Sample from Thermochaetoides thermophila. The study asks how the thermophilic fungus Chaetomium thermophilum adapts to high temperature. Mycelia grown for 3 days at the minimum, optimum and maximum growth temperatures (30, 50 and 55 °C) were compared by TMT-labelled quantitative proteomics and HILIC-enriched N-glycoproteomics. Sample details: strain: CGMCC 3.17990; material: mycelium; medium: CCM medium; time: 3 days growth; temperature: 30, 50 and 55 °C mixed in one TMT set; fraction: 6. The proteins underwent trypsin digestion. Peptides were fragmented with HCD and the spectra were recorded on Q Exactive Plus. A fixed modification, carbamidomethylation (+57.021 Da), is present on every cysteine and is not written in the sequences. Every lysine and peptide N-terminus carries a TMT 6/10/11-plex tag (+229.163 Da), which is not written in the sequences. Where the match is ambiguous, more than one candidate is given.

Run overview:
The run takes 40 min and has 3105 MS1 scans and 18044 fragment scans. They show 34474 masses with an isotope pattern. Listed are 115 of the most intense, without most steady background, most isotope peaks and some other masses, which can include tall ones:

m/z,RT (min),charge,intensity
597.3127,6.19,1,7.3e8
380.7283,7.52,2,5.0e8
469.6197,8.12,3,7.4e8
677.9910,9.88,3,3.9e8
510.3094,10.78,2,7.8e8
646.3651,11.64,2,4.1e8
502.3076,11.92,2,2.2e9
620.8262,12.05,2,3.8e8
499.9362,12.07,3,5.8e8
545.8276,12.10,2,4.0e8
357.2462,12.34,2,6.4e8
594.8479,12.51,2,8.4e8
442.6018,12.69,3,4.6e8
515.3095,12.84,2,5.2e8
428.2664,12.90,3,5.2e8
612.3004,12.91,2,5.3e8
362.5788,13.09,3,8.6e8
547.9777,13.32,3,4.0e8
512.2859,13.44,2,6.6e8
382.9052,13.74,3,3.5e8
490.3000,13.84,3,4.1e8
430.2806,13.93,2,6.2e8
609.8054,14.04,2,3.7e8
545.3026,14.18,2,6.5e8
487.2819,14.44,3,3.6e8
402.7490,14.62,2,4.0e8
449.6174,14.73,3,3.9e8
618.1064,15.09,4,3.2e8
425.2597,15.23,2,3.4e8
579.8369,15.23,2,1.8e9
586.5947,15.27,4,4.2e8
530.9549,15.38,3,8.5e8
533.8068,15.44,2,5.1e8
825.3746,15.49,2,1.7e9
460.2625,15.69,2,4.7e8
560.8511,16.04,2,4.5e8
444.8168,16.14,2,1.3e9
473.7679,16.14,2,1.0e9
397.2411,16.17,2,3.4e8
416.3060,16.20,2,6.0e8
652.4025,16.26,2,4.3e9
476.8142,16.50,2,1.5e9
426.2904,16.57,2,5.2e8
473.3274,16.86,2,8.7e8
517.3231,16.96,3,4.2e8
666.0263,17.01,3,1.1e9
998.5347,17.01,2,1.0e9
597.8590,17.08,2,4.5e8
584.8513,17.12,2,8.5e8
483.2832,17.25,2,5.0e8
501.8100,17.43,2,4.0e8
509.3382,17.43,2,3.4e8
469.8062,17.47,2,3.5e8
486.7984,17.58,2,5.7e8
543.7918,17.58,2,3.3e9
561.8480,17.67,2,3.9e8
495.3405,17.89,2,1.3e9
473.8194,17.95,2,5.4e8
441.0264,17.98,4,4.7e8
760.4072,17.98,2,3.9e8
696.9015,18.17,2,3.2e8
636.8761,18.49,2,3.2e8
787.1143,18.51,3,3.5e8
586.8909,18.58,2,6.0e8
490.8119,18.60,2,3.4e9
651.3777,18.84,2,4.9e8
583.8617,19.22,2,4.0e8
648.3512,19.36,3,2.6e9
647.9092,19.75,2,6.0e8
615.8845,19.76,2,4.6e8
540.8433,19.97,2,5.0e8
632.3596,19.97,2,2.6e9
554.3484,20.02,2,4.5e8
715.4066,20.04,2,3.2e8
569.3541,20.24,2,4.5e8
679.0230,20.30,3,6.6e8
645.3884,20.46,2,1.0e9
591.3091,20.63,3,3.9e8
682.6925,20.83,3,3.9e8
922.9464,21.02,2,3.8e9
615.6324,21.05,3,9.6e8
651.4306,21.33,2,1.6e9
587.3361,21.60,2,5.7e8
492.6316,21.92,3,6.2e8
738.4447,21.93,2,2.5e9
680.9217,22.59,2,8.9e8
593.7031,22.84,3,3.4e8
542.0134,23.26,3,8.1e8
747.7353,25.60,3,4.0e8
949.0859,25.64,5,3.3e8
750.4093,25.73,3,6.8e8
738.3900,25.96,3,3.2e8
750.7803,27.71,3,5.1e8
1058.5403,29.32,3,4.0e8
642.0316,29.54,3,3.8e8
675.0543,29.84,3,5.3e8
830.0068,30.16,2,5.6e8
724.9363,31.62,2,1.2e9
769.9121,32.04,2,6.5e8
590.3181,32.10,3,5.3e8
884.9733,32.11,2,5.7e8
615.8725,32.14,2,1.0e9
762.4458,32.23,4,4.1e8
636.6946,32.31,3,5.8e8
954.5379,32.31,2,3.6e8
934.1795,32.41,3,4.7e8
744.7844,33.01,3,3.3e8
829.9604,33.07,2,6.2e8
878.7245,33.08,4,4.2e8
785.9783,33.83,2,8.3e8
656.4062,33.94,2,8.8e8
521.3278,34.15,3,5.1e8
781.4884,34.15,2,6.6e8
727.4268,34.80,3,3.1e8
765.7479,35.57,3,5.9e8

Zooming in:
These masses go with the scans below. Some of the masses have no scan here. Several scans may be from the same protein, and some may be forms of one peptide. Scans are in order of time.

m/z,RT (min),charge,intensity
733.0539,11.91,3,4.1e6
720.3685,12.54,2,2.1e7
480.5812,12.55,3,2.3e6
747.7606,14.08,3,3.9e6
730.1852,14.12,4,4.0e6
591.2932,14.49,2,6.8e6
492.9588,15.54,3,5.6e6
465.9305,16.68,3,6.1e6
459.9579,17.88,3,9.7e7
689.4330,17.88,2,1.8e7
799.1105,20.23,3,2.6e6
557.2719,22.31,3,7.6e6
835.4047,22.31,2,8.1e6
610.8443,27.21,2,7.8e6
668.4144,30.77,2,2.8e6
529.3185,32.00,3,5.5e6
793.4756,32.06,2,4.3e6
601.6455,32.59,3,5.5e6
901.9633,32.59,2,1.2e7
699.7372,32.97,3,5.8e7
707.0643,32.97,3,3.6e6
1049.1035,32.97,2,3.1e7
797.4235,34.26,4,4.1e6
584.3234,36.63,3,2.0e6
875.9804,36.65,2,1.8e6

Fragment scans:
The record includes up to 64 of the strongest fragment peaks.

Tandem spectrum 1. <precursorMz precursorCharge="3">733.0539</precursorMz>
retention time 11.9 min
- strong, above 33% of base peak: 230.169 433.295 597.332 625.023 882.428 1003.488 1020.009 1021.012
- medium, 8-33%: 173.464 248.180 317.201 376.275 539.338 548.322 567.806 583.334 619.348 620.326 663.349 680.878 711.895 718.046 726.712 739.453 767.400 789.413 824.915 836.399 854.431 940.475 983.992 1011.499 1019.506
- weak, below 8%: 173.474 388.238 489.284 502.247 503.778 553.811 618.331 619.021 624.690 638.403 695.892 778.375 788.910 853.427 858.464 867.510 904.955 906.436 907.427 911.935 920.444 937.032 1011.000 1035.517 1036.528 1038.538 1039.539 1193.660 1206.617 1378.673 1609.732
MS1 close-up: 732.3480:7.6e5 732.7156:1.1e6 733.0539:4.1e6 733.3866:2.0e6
Peptide: SATMSEKPGADDDGK isolated at M+1 (very strong)
From: Putative rho1 guanine nucleotide exchange factor (CTHT_0013450, G0S1F9, Chaetomium thermophilum)
Ion assignments: y8 1003.488 | y2 433.295 | whole tag 230.169 | b7++ 597.332 | b13++ 882.428 | b12++ 824.915 | b11++ 767.400 | precursor-H2O+++ 726.712 | y4 663.349 | b6 836.399 | y3 548.322 | y9++ 680.878 | b1 317.201 | y1 376.275 | y14++ 940.475 | y12++ 854.431 | b4 620.326 | y11++ isotope 789.413 | y7 906.436 | b3 489.284 | y5 778.375 | y8++ 502.247 | y11++ 788.910 | b7 1193.660 | y13++ 904.955 | b2 388.238

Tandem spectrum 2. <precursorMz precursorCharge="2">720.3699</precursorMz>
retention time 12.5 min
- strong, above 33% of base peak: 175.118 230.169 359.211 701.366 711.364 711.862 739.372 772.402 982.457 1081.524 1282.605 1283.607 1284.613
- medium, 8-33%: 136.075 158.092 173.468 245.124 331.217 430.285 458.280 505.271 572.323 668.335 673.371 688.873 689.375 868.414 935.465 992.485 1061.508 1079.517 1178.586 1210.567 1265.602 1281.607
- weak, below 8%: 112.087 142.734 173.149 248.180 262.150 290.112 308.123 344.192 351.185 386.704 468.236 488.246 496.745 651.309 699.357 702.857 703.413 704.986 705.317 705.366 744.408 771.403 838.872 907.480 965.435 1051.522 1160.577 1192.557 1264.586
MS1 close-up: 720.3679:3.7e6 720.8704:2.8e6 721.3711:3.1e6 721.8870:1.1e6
Peptide: EVNEAYGSVSR (very strong)
From: Putative TATA binding protein interacting protein (CTHT_0027780, G0S784, Chaetomium thermophilum)
Ion assignments: b5 772.402 | precursor-NH3++ 711.862 | y10 1081.524 | b1 359.211 | precursor-H2O++ 711.364 | y9 982.457 | b4 701.366 | y7 739.372 | whole tag 230.169 | y1 175.118 | b8 1079.517 | b6 935.465 | a1 331.217 | b2 458.280 | y2-NH3 245.124 | b3 572.323 | b8-H2O 1061.508 | Imm-Y 136.075 | b7 992.485 | y8 868.414 | a4 673.371 | y6 668.335 | b9 1178.586 | y1-NH3 158.092 | y5 505.271 | a2 430.285 | b9-H2O 1160.577 | a8 1051.522 | Imm-R-NH3 112.087 | y9-NH3 965.435 | internal YGS-H2O 290.112 | y2 262.150 | y3-NH3 344.192 | a5 744.408 | y5-NH3 488.246 | y6-NH3 651.309 | internal YGS 308.123

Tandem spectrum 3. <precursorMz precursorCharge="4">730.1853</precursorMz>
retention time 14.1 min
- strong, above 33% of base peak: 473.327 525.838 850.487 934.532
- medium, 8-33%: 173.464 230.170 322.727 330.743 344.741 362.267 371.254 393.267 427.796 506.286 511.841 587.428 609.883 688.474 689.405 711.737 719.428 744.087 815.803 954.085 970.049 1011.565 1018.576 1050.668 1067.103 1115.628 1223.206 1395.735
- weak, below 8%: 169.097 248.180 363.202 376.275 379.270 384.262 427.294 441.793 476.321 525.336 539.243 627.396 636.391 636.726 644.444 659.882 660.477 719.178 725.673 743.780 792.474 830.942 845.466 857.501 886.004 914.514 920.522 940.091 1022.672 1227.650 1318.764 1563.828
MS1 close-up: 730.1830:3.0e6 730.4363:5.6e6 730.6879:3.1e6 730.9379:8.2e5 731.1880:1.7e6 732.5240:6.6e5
Peptide: KTPPPAPAPQRPPLPPQTDPK (very strong)
From: Eukaryotic translation initiation factor 2 subunit gamma (CTHT_0054370, G0SBQ1, Chaetomium thermophilum)
Ion assignments: y2 473.327 | y15++ 934.532 | b6++ 525.838 | y13++ 850.487 | y17++ 1018.576 | b2 688.474 | b2++ 344.741 | y7++ 506.286 | y18++ 1067.103 | b14++ 954.085 | b8++ 609.883 | b19+++ 815.803 | b6 1050.668 | y18+++ 711.737 | b1 587.428 | whole tag 230.170 | y19+++ 744.087 | y7 1011.565 | y19++ 1115.628 | y16++ 970.049 | y4 689.405 | b19++ 1223.206 | b3++ 393.267 | b4++ 441.793 | y14++ 886.004 | y6 914.514 | b14+++ isotope 636.726 | internal PPQTD 539.243 | a2 660.477 | a6 1022.672 | y1 376.275 | b14+++ 636.391 | internal PA 169.097 | y10 1318.764 | internal PPPA 363.202 | y10++ 659.882 | b17+++ 743.780 | b3-H2O++ 384.262

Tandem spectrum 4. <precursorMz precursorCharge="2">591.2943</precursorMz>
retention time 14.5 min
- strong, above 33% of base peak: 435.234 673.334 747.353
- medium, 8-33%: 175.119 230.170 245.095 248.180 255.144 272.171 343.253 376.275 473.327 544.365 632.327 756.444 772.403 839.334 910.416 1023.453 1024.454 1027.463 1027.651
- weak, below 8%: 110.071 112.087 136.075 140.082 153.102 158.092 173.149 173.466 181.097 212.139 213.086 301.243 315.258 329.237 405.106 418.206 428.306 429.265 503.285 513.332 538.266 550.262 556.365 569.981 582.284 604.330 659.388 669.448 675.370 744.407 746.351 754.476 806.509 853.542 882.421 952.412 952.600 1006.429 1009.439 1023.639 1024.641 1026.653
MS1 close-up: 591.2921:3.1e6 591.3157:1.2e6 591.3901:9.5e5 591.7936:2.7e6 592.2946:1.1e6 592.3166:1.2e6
Peptide: ICEDYPR (very strong)
From: Nucleoporin NUP53 (NUP53, G0S156, Chaetomium thermophilum)
Ion assignments: b4 747.353 | y3 435.234 | whole tag 230.170 | y2-NH3 255.144 | b5 910.416 | y1 175.119 | y6 839.334 | b1 343.253 | y2 272.171 | b3 632.327 | Imm-Y 136.075 | a5 882.421 | a1 315.258 | y4 550.262 | b2 503.285 | y3-NH3 418.206 | y1-NH3 158.092 | a3 604.330 | internal CED 405.106 | Imm-R-NH3 112.087 | precursor-H2O++ 582.284
Probable co-eluting peptide: AQEDVPM(ox)PDAPK/3 at m/z 591.31, with y1 376.275 | b2 429.265 | y2 473.327 | y3 544.365 | y4 659.388 | b4 673.334 | y5 756.444 | b5 772.403

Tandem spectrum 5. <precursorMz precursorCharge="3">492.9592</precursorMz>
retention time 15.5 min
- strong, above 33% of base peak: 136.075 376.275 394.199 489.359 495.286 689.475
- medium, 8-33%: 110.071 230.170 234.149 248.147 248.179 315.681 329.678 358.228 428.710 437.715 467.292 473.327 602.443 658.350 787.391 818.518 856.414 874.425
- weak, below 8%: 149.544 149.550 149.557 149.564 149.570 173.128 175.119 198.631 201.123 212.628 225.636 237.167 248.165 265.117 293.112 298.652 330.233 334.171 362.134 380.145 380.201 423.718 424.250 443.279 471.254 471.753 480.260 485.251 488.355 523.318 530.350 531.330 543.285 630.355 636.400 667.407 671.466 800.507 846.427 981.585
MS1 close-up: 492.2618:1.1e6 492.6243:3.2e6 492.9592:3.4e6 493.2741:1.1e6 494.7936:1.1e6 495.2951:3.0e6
Peptide: QHYESILK isolated at M+1 (very strong)
From: Eukaryotic translation initiation factor 2 subunit gamma (CTHT_0054370, G0SBQ1, Chaetomium thermophilum)
Ion assignments: b2 495.286 | y2 489.359 | Imm-Y 136.075 | y1 376.275 | y4 689.475 | b4++ 394.199 | b5-H2O++ 428.710 | b5++ 437.715 | b1 358.228 | b2++ 248.147 | whole tag 230.170 | y3 602.443 | y5 818.518 | b3++ 329.678 | Imm-H 110.071 | a2 467.292 | b5 874.425 | b3 658.350 | b5-H2O 856.414 | b4 787.391 | y5-H2O 800.507 | internal SI-CO 173.128 | internal YE 293.112 | a1 330.233 | internal YES 380.145 | internal YE-CO 265.117 | internal YES-H2O 362.134 | a3 630.355 | a5 846.427 | b6-H2O++ 485.251 | y6 981.585 | internal SI 201.123 | y4-H2O 671.466

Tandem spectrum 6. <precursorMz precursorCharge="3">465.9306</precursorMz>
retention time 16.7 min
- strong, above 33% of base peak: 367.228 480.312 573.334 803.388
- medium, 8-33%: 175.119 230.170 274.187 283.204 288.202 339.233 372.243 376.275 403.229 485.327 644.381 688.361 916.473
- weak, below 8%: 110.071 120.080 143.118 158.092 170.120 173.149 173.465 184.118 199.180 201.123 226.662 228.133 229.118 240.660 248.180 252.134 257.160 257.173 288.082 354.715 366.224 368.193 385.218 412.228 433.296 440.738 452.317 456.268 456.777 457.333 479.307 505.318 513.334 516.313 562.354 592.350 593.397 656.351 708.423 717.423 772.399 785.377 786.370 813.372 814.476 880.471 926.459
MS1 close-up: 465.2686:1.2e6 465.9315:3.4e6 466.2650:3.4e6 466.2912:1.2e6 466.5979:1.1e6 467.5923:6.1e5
Peptide: HIIDDGLEVR (very strong)
From: Putative TATA binding protein interacting protein (CTHT_0027780, G0S784, Chaetomium thermophilum)
Ion assignments: b1 367.228 | b2 480.312 | y7 803.388 | y5 573.334 | y6 688.361 | y2 274.187 | whole tag 230.170 | y1 175.119 | y3 403.229 | a1 339.233 | y8 916.473 | a2 452.317 | y4 516.313 | Imm-H 110.071 | y7-H2O 785.377 | b1++ 184.118 | b6 880.471 | b4++ 354.715 | internal DDG 288.082 | y1-NH3 158.092 | b2++ 240.660 | b5++ 412.228 | y2-NH3 257.160 | b6++ 440.738 | internal ID-CO 201.123 | internal ID 229.118 | b3 593.397 | y3-H2O 385.218 | b4 708.423

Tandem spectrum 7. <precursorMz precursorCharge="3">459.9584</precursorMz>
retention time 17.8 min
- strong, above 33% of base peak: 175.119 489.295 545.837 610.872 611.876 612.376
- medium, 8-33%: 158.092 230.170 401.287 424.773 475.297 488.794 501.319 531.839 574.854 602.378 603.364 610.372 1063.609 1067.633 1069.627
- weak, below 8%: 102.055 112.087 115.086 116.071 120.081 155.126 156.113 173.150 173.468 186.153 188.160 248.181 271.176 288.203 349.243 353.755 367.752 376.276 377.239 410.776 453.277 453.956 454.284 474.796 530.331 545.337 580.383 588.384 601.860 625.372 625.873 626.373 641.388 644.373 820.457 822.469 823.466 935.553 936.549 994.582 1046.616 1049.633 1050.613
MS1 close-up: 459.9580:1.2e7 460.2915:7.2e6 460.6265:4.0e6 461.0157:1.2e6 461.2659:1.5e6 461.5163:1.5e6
Peptide: FKNELIR (moderate); else FKNEIIR (very weak)
From: Eukaryotic translation initiation factor 2 subunit gamma (CTHT_0054370, G0SBQ1, Chaetomium thermophilum)
Ion assignments, assuming the first: b4++ 489.295 | y1 175.119 | b5++ 545.837 | whole tag 230.170 | b3++ 424.773 | b6++ 602.378 | y3 401.287 | y6++ 501.319 | y1-NH3 158.092 | precursor-NH3+++ 454.284 | b2++ 367.752 | y2-NH3 271.176 | y5 644.373 | b1 377.239 | y2 288.203 | precursor-H2O+++ 453.956 | Imm-R-NH3 112.087 | y4 530.331 | a1 349.243 | Imm-F 120.081 | Imm-E 102.055

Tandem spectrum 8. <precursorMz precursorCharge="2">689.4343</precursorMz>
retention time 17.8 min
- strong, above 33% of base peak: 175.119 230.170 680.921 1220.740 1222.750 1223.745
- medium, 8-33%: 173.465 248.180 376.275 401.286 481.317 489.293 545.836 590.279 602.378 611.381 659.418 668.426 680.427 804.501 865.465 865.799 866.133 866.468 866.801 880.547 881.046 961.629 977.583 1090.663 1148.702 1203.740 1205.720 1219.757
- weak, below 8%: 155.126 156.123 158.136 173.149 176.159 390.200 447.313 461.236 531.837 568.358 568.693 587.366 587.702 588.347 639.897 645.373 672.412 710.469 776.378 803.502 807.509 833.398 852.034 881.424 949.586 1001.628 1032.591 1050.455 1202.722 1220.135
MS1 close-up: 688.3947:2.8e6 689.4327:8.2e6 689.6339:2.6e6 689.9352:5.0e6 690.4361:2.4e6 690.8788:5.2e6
Peptide: FKNELIR (weak); else FKNEIIR (very weak)
From: Eukaryotic translation initiation factor 2 subunit gamma (CTHT_0054370, G0SBQ1, Chaetomium thermophilum)
Ion assignments, assuming the first: precursor-NH3++ 680.921 | whole tag 230.170 | y1 175.119 | b6 1203.740 | b5++ 545.836 | b4 977.583 | y3 401.286 | b4++ 489.293 | b5 1090.663 | b6++ 602.378 | precursor-H2O++ 680.427 | y6 1001.628 | a4 949.586

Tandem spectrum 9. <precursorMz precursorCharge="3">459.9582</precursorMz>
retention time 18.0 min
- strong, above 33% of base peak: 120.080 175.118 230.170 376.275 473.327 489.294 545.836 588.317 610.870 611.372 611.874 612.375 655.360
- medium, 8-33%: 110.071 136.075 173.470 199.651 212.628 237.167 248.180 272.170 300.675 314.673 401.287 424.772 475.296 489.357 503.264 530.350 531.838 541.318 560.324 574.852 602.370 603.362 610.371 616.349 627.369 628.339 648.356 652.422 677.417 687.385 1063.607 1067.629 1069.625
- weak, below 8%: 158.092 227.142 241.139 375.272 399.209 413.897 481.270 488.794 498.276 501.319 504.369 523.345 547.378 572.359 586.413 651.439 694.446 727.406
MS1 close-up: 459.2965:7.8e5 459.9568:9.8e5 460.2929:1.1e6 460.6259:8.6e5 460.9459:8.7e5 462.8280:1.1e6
Peptide: FKNELIR (moderate); else FKNEIIR (very weak)
From: Eukaryotic translation initiation factor 2 subunit gamma (CTHT_0054370, G0SBQ1, Chaetomium thermophilum)
Ion assignments, assuming the first: Imm-F 120.080 | b4++ 489.294 | whole tag 230.170 | y1 175.118 | b5++ 545.836 | b3++ 424.772 | y3 401.287 | y6++ 501.319 | y1-NH3 158.092

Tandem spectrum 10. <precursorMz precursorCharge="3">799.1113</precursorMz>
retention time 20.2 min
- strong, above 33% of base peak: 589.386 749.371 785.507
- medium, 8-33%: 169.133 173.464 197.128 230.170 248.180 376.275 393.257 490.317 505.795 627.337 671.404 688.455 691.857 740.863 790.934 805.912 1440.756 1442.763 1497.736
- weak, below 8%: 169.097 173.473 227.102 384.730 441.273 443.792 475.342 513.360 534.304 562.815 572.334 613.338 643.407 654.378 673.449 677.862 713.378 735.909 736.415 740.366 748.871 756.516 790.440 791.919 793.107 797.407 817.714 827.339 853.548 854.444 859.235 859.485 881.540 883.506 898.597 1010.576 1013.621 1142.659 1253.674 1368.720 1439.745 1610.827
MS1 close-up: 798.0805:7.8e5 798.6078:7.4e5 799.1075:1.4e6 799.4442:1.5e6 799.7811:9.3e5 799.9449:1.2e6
Peptide: RGEVPIENEEDLPVVNK (very strong)
From: Putative complex I protein (CTHT_0052220, G0SDL6, Chaetomium thermophilum)
Ion assignments: b11++ 749.371 | y5 785.507 | y3 589.386 | y2 490.317 | whole tag 230.170 | b12++ 805.912 | y1 376.275 | b11 1497.736 | y4 688.455 | y5++ 393.257 | b9++ 627.337 | b10++ 691.857 | internal VP-CO 169.133 | internal VP 197.128 | b11-NH3++ 740.863 | b7++ 505.795 | b4 671.404 | b11-H2O++ 740.366 | y6 898.597 | y7 1013.621 | b8++ 562.815 | b7 1010.576 | b13++ 854.444 | b6 881.540 | b12 1610.827 | b4-NH3 654.378 | b5++ 384.730 | b3 572.334 | b6++ 441.273 | precursor-H2O+++ 793.107 | b9 1253.674 | a6 853.548 | b12-NH3++ 797.407 | y8 1142.659 | y10-NH3 1368.720 | a4 643.407

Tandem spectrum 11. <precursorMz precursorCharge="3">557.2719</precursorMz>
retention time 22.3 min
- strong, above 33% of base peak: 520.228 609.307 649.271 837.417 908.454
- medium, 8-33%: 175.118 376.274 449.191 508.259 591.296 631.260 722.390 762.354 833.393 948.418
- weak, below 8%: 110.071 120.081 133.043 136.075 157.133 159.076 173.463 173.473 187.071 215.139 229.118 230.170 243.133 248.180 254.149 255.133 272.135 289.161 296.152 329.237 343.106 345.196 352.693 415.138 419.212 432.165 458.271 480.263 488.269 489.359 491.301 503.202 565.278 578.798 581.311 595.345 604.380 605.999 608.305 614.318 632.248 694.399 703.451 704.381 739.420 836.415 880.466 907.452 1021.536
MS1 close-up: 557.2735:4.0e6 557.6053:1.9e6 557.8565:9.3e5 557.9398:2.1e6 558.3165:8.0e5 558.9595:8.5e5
Peptide: DYTLDAIEACNR (very strong)
From: Putative TATA binding protein interacting protein (CTHT_0027780, G0S784, Chaetomium thermophilum)
Ion assignments: y5 649.271 | b5 837.417 | b6 908.454 | y4 520.228 | b3 609.307 | y6 762.354 | b4 722.390 | b3-H2O 591.296 | y3 449.191 | b2 508.259 | y8 948.418 | y7 833.393 | y5-H2O 631.260 | y1 175.118 | whole tag 230.170 | internal LD 229.118 | b1 345.196 | y2 289.161 | y2-NH3 272.135 | y5-NH3 632.248 | y3-NH3 432.165 | internal TL 215.139 | Imm-C(cam) 133.043 | internal IE 243.133 | a3 581.311 | b7 1021.536 | a4 694.399 | y4-NH3 503.202 | a2 480.263 | Imm-Y 136.075 | b4-H2O 704.381 | internal DA 187.071 | internal DA-CO 159.076

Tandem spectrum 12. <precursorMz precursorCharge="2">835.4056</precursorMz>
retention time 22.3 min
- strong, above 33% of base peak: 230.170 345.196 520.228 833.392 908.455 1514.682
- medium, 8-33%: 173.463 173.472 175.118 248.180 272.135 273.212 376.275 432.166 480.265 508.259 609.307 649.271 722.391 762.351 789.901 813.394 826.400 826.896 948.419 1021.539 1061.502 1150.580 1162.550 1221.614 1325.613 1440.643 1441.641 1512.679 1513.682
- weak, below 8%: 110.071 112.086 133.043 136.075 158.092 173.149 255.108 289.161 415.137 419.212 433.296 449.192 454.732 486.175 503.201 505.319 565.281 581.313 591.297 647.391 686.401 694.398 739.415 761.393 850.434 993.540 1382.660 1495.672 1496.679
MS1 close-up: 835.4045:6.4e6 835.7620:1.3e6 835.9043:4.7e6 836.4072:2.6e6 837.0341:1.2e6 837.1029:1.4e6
Same neutral mass as scan 11, at another charge and at about the same time. The peaks in common include that scan's y1, y2, y3, y4, y5, y6, y7 and y8.
Peptide: DYTLDAIEACNR (very strong)
From: Putative TATA binding protein interacting protein (CTHT_0027780, G0S784, Chaetomium thermophilum)
Ion assignments: y7 833.392 | b6 908.455 | b1 345.196 | y4 520.228 | whole tag 230.170 | b8 1150.580 | y11 1325.613 | b7 1021.539 | precursor-NH3++ 826.896 | b3 609.307 | y8 948.419 | y10 1162.550 | y1 175.118 | b2 508.259 | a2 480.265 | precursor-H2O++ 826.400 | y9 1061.502 | b4 722.391 | b9 1221.614 | y5 649.271 | y2-NH3 272.135 | y6 762.351 | y3-NH3 432.166 | y4-NH3 503.201 | a4 694.398 | Imm-C(cam) 133.043 | Imm-Y 136.075 | a3 581.313 | y2 289.161 | b3-H2O 591.297 | y1-NH3 158.092 | y3 449.192 | Imm-R-NH3 112.086 | a7 993.540

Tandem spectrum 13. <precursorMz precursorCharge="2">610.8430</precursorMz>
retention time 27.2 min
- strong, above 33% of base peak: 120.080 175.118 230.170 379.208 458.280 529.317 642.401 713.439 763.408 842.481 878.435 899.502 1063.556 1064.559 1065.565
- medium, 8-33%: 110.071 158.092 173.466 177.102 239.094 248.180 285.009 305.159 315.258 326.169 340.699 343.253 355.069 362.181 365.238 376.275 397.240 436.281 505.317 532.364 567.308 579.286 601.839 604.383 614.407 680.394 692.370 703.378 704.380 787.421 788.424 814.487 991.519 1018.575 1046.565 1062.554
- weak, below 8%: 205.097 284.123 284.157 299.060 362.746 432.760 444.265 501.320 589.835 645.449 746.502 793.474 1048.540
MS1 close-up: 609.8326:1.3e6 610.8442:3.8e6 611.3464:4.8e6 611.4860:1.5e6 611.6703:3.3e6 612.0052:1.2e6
Peptide: LDAIAEGFR (very strong)
From: Putative TATA binding protein interacting protein (CTHT_0027780, G0S784, Chaetomium thermophilum)
Ion assignments: y7 763.408 | b2 458.280 | y3 379.208 | whole tag 230.170 | b4 642.401 | b6 842.481 | y1 175.118 | y8 878.435 | b5 713.439 | b7 899.502 | b3 529.317 | Imm-F 120.080 | b1 343.253 | y3-NH3 362.181 | b8 1046.565 | precursor-H2O++ 601.839 | y1-NH3 158.092 | a1 315.258 | y2-NH3 305.159 | y5 579.286 | a6 814.487 | y6 692.370 | a4 614.407 | a8 1018.575 | internal GF-CO 177.102 | internal GF 205.097 | a3 501.320

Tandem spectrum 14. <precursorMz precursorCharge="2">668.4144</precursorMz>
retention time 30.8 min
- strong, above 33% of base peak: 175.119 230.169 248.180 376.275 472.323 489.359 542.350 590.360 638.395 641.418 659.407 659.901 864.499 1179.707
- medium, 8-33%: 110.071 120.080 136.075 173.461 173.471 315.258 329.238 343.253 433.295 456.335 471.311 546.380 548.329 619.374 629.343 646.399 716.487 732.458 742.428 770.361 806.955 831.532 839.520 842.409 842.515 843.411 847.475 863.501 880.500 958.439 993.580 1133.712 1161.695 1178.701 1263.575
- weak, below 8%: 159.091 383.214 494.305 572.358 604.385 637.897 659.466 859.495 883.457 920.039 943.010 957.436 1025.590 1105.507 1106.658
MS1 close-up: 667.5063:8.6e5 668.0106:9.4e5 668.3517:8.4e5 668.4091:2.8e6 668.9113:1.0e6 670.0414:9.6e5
Peptide: IIFEDLK (very strong)
From: Putative ARF guanine-nucleotide exchange factor (CTHT_0033970, G0S629, Chaetomium thermophilum)
Ion assignments: precursor-NH3++ 659.901 | whole tag 230.169 | precursor-H2O++ 659.407 | y1 376.275 | y2 489.359 | Imm-F 120.080 | y6 993.580 | y5 880.500 | b1 343.253 | b5 847.475 | a1 315.258 | b2 456.335 | y3 604.385

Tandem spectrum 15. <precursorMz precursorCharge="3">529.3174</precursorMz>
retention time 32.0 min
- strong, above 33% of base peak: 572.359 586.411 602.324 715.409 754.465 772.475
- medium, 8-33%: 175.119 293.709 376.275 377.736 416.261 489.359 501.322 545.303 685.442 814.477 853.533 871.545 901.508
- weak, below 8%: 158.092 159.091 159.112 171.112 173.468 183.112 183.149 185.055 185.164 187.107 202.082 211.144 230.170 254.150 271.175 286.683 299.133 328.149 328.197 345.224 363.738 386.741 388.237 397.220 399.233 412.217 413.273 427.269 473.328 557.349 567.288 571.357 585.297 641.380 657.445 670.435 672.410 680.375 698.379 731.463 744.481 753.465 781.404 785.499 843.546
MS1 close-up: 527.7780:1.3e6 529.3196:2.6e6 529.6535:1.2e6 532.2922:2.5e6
Peptide: ASLALSVIGEAGLR (very strong)
From: Putative TATA binding protein interacting protein (CTHT_0027780, G0S784, Chaetomium thermophilum)
Ion assignments: y6 602.324 | y7 715.409 | b4 572.359 | b6-H2O 754.465 | b6 772.475 | b5 685.442 | b3 501.322 | y4 416.261 | b7-H2O 853.533 | y9 901.508 | b7 871.545 | y5 545.303 | y8 814.477 | y1 175.119 | y3 345.224 | internal SV-CO 159.112 | whole tag 230.170 | internal LSVI 413.273 | b2 388.237 | y3-NH3 328.197 | internal IG 171.112 | a3 473.328 | y6-NH3 585.297 | y4-NH3 399.233 | a6 744.481 | a7 843.546 | internal SV 187.107 | y1-NH3 158.092 | y2-NH3 271.175 | a5 657.445 | y7-NH3 698.379

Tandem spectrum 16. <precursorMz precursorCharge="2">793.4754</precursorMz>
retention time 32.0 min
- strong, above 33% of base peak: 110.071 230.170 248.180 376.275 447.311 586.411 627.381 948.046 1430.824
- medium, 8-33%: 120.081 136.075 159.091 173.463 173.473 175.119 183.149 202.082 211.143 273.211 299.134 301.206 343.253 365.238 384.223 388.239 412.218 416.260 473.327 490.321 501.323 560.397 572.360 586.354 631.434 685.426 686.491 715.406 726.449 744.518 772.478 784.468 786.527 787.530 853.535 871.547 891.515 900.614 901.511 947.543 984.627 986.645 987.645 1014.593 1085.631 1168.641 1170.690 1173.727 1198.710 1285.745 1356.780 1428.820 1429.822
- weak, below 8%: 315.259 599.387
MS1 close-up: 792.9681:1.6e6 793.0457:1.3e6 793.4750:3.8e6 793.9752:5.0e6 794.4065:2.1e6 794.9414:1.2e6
The same neutral mass as scan 15, at another charge and at about the same time. Recurring here: that scan's b3, b4, b6, b7, y1, y4, y7 and y9.
Peptide: ASLALSVIGEAGLR (very strong)
From: Putative TATA binding protein interacting protein (CTHT_0027780, G0S784, Chaetomium thermophilum)
Ion assignments: whole tag 230.170 | y1 175.119 | b4 572.360 | y13 1285.745 | y11 1085.631 | y9 901.511 | b1 301.206 | b6 772.478 | y4 416.260 | y10 1014.593 | b3 501.323 | precursor-H2O++ 784.468 | b2 388.239 | b8 984.627 | b7 871.547 | b10 1170.690 | a1 273.211 | a3 473.327 | y12 1198.710 | b7-H2O 853.535 | y7 715.406

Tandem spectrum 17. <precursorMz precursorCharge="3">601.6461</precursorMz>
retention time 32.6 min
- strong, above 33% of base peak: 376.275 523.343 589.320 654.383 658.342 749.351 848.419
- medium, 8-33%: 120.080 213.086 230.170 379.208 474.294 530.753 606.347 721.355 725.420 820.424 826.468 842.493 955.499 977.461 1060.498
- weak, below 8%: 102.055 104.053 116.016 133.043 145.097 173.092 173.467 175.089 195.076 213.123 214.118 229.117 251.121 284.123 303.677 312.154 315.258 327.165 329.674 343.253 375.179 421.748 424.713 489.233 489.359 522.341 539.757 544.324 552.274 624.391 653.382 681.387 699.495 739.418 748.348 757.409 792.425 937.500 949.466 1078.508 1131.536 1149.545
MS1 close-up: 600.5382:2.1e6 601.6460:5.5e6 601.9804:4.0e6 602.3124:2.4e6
Peptide: IMDCVETAMFK (very strong)
From: NADH:ubiquinone reductase (non-electrogenic) (CTHT_0027180, G0S6X2, Chaetomium thermophilum)
Ion assignments: y2 523.343 | b4 749.351 | y3 654.383 | y1 376.275 | b5 848.419 | b3 589.320 | y4 725.420 | y5 826.468 | b6 977.461 | whole tag 230.170 | b7-H2O 1060.498 | a5 820.424 | a4 721.355 | b2 474.294 | Imm-F 120.080 | Imm-M 104.053 | b1 343.253 | b8 1149.545 | Imm-C(cam) 133.043 | b7 1078.508 | a6 949.466 | y6-H2O 937.500 | Imm-E 102.055 | internal TA 173.092 | internal VE 229.117 | b8-H2O 1131.536 | a1 315.258 | internal TA-CO 145.097

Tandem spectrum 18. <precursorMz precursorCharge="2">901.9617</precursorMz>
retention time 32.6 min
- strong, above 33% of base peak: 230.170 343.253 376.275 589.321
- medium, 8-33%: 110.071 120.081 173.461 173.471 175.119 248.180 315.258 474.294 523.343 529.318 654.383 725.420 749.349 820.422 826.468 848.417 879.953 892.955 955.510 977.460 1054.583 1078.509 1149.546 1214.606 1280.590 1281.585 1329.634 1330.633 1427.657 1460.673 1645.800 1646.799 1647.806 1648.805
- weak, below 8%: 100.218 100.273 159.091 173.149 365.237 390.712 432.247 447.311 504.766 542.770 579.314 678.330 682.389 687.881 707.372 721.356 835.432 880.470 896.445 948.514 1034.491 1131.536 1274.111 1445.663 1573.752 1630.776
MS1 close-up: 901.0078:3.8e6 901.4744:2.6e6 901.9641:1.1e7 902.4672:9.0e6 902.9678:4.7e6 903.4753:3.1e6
The same neutral mass as scan 17, at another charge and at about the same time. Recurring here: scan 17's b6, b7, b8, y1, y2, y3, y4 and y5.
Peptide: IMDCVETAMFK (very strong)
From: NADH:ubiquinone reductase (non-electrogenic) (CTHT_0027180, G0S6X2, Chaetomium thermophilum)
Ion assignments: whole tag 230.170 | b3 589.321 | y1 376.275 | b1 343.253 | y8 1214.606 | y2 523.343 | y5 826.468 | y6 955.510 | a1 315.258 | y3 654.383 | b6 977.460 | b4 749.349 | b8 1149.546 | y10 1460.673 | b7 1078.509 | y4 725.420 | b9 isotope 1281.585 | b2 474.294 | b9 1280.590 | b5 848.417 | y9 isotope 1330.633 | y9 1329.634 | y7 1054.583 | precursor-H2O++ 892.955 | Imm-F 120.081 | a5 820.422 | b10 1427.657 | b8-H2O 1131.536 | a4 721.356

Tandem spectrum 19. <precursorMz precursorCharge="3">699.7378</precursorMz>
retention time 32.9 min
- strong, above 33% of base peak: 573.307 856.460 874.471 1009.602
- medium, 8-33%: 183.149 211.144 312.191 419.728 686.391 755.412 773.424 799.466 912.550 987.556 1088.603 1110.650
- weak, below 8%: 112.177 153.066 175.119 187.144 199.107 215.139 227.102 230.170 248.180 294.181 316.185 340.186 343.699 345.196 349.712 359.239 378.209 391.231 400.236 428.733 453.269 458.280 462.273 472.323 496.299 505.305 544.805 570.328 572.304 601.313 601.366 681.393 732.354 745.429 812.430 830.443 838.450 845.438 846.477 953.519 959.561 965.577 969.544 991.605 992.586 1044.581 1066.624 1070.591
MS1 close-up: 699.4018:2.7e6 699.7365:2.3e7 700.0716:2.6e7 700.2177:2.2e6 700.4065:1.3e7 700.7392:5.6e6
Peptide: DLDISTLTPLTPEIIAR (very strong)
From: Eukaryotic translation initiation factor 2 subunit gamma (CTHT_0054370, G0SBQ1, Chaetomium thermophilum)
Ion assignments: y9 1009.602 | b3 573.307 | b6-H2O 856.460 | b6 874.471 | y7 799.466 | b4 686.391 | b5 773.424 | b5-H2O 755.412 | y8 912.550 | y10 1110.650 | internal PL-CO 183.149 | internal PL 211.144 | b7 987.556 | internal LTP 312.191 | b8 1088.603 | y4 472.323 | internal TL 215.139 | b8-H2O 1070.591 | b7-H2O 969.544 | y1 175.119 | y6++ 349.712 | internal PEI 340.186 | a6 846.477 | y9-H2O++ 496.299 | y9++ 505.305 | b2 458.280 | y5 601.366 | internal PE 227.102 | internal TL-CO 187.144 | b1 345.196 | a7 959.561 | internal LTP-H2O 294.181 | y3 359.239 | y6-NH3 681.393 | internal TLT 316.185 | whole tag 230.170 | y7-H2O++ 391.231 | internal TP 199.107 | internal PEII 453.269 | y7++ 400.236 | a5 745.429

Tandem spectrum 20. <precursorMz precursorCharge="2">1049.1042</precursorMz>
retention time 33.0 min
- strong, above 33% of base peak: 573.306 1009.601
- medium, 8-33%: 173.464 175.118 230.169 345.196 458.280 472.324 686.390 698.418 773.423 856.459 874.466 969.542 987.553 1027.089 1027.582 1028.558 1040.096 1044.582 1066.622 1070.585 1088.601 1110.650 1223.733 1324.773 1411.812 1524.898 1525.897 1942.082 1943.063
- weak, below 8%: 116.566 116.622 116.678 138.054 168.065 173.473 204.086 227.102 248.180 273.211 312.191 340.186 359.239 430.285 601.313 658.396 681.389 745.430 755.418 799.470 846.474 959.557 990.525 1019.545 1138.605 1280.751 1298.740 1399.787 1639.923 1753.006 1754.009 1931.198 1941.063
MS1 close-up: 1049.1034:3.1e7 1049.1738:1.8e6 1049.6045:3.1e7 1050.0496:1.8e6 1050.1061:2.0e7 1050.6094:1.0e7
Same neutral mass as scan 19, in a different charge state and at about the same time. The peaks in common include scan 19's b7, b8, y1, y3, y4, y7, y9 and y10.
Peptide: DLDISTLTPLTPEIIAR (very strong)
From: Eukaryotic translation initiation factor 2 subunit gamma (CTHT_0054370, G0SBQ1, Chaetomium thermophilum)
Ion assignments: b3 573.306 | y9 1009.601 | b8 1088.601 | y13 1411.812 | b1 345.196 | b4 686.390 | y10 1110.650 | b7 987.553 | b5 773.423 | y14 isotope 1525.897 | y14 1524.898 | b6 874.466 | whole tag 230.169 | precursor-H2O++ 1040.096 | y1 175.118 | y6 698.418 | b2 458.280 | y12 1324.773 | y11 1223.733 | b8-H2O 1070.585 | b6-H2O 856.459 | y4 472.324 | b7-H2O 969.542 | y15 1639.923 | internal PEI 340.186 | b11 1399.787 | internal LTP 312.191 | a2 430.285 | y16 isotope 1754.009 | y6-NH3 681.389 | b10 1298.740 | y16 1753.006 | y7 799.470 | a7 959.557 | a4 658.396 | internal PE 227.102 | a6 846.474 | y3 359.239 | a5 745.430 | b5-H2O 755.418

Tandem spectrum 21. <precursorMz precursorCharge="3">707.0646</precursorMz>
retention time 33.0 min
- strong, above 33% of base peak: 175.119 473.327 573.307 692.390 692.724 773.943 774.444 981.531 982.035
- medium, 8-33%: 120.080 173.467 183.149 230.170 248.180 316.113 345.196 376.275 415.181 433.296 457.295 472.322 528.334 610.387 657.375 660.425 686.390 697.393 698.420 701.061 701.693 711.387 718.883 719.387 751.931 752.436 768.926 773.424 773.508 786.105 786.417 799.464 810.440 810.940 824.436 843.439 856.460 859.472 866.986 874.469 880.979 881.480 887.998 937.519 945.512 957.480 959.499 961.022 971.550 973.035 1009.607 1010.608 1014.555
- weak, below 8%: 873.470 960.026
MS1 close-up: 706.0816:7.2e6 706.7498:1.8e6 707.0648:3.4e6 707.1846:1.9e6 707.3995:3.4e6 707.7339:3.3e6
Peptide: no peptide assigned

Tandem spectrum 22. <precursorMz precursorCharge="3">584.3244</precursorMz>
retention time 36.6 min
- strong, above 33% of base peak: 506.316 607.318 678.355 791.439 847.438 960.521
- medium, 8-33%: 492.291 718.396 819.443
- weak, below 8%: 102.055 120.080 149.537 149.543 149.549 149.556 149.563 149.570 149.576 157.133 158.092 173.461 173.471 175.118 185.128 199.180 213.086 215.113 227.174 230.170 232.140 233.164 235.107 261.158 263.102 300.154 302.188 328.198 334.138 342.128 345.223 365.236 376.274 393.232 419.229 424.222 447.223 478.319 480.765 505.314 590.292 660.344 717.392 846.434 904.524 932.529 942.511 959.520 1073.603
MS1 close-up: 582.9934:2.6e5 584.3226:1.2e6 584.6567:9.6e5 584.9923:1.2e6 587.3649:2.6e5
Peptide: YLPDELLADFIGR (very strong)
From: Putative TATA binding protein interacting protein (CTHT_0027780, G0S784, Chaetomium thermophilum)
Ion assignments: b5 847.438 | y6 678.355 | b6 960.521 | y7 791.439 | b2 506.316 | y5 607.318 | b4 718.396 | y4 492.291 | a5 819.443 | b1 393.232 | Imm-E 102.055 | y3 345.223 | internal PDE 342.128 | y2 232.140 | Imm-F 120.080 | a6 932.529 | y8 904.524 | y1 175.118 | internal ADF 334.138 | internal PD 213.086 | internal LA-CO 157.133 | whole tag 230.170 | y2-NH3 215.113 | internal LL-CO 199.180 | a2 478.319 | internal DF 263.102 | y3-NH3 328.198 | internal LAD 300.154 | internal LADF 447.223 | b6-H2O 942.511 | y1-NH3 158.092 | internal LA 185.128 | internal FI-CO 233.164 | internal DF-CO 235.107 | a1 365.236 | y6-H2O 660.344 | internal FI 261.158 | y5-NH3 590.292 | b7 1073.603 | internal LL 227.174

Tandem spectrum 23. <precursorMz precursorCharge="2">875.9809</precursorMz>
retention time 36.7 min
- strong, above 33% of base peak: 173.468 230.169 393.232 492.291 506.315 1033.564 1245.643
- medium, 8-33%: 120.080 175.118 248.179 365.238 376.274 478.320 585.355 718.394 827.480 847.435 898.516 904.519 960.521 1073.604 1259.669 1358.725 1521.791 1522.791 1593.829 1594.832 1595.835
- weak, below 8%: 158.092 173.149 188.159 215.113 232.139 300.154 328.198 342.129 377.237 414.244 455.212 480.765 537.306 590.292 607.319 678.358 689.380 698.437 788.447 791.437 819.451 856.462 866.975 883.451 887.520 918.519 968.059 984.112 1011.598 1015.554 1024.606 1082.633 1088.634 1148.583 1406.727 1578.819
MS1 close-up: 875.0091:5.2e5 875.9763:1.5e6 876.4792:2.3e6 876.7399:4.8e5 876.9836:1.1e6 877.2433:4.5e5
The same neutral mass as scan 22, at another charge and at about the same time. Recurring here: that scan's b7, y1, y2, y4, y5, y6, y7 and y8.
Peptide: YLPDELLADFIGR (very strong)
From: Putative TATA binding protein interacting protein (CTHT_0027780, G0S784, Chaetomium thermophilum)
Ion assignments: y11 1245.643 | b1 393.232 | y4 492.291 | whole tag 230.169 | b2 506.315 | y9 1033.564 | y12 1358.725 | b9 1259.669 | a1 365.238 | b5 847.435 | b6 960.521 | b4 718.394 | y1 175.118 | b3-H2O 585.355 | a2 478.320 | y8 904.519 | Imm-F 120.080 | b7 1073.604 | precursor-H2O++ 866.975 | y10 1148.583 | y7 791.437 | y5 607.319 | y6 678.358 | internal PDE 342.129 | y1-NH3 158.092 | y2 232.139 | b10 1406.727 | y5-NH3 590.292 | y2-NH3 215.113 | y9-H2O 1015.554 | internal LAD 300.154 | y3-NH3 328.198 | internal LPDE 455.212

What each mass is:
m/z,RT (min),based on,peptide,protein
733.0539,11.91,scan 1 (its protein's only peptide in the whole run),SATMSEKPGADDDGK isolated at M+1,Putative rho1 guanine nucleotide exchange factor (G0S1F9) (rests on one peptide)
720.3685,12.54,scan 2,EVNEAYGSVSR,Putative TATA binding protein interacting protein (G0S784)
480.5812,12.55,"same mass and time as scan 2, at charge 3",EVNEAYGSVSR,Putative TATA binding protein interacting protein (G0S784)
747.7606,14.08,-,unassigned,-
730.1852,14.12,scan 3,KTPPPAPAPQRPPLPPQTDPK,Eukaryotic translation initiation factor 2 subunit gamma (G0SBQ1)
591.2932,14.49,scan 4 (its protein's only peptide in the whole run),ICEDYPR,NUP53 (rests on one peptide)
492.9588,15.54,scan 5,QHYESILK isolated at M+1,Eukaryotic translation initiation factor 2 subunit gamma (G0SBQ1)
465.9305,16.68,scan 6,HIIDDGLEVR,Putative TATA binding protein interacting protein (G0S784)
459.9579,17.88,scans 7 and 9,FKNELIR (I or L uncertain),Eukaryotic translation initiation factor 2 subunit gamma (G0SBQ1)
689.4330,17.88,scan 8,FKNELIR (I or L uncertain),Eukaryotic translation initiation factor 2 subunit gamma (G0SBQ1)
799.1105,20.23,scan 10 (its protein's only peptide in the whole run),RGEVPIENEEDLPVVNK,Putative complex I protein (G0SDL6) (rests on one peptide)
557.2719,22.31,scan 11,DYTLDAIEACNR,Putative TATA binding protein interacting protein (G0S784)
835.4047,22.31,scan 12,DYTLDAIEACNR,Putative TATA binding protein interacting protein (G0S784)
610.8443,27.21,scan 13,LDAIAEGFR,Putative TATA binding protein interacting protein (G0S784)
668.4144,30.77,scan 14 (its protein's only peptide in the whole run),IIFEDLK,Putative ARF guanine-nucleotide exchange factor (G0S629) (rests on one peptide)
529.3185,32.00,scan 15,ASLALSVIGEAGLR,Putative TATA binding protein interacting protein (G0S784)
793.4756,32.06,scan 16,ASLALSVIGEAGLR,Putative TATA binding protein interacting protein (G0S784)
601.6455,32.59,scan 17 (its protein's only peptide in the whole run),IMDCVETAMFK,NADH:ubiquinone reductase (non-electrogenic) (G0S6X2) (rests on one peptide)
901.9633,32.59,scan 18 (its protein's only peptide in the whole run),IMDCVETAMFK,NADH:ubiquinone reductase (non-electrogenic) (G0S6X2) (rests on one peptide)
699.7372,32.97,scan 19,DLDISTLTPLTPEIIAR,Eukaryotic translation initiation factor 2 subunit gamma (G0SBQ1)
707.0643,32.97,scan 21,unassigned,-
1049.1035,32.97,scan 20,DLDISTLTPLTPEIIAR,Eukaryotic translation initiation factor 2 subunit gamma (G0SBQ1)
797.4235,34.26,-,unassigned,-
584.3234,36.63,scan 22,YLPDELLADFIGR,Putative TATA binding protein interacting protein (G0S784)
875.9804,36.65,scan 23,YLPDELLADFIGR,Putative TATA binding protein interacting protein (G0S784)

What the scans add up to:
- Scans 2, 6, 11, 12, 13, 15, 16, 22 and 23: 6 peptides of Putative TATA binding protein interacting protein (CTHT_0027780, G0S784, Chaetomium thermophilum). These scans cover residues 137-147, 231-243, 337-348, 948-961, 1186-1195 and 1255-1263 of its 1353 residues.
- Scans 3, 5, 7, 8, 9, 19 and 20: 4 peptides of Eukaryotic translation initiation factor 2 subunit gamma (CTHT_0054370, G0SBQ1, Chaetomium thermophilum). These scans cover residues 46-83, 114-120 and 247-254 of its 513 residues.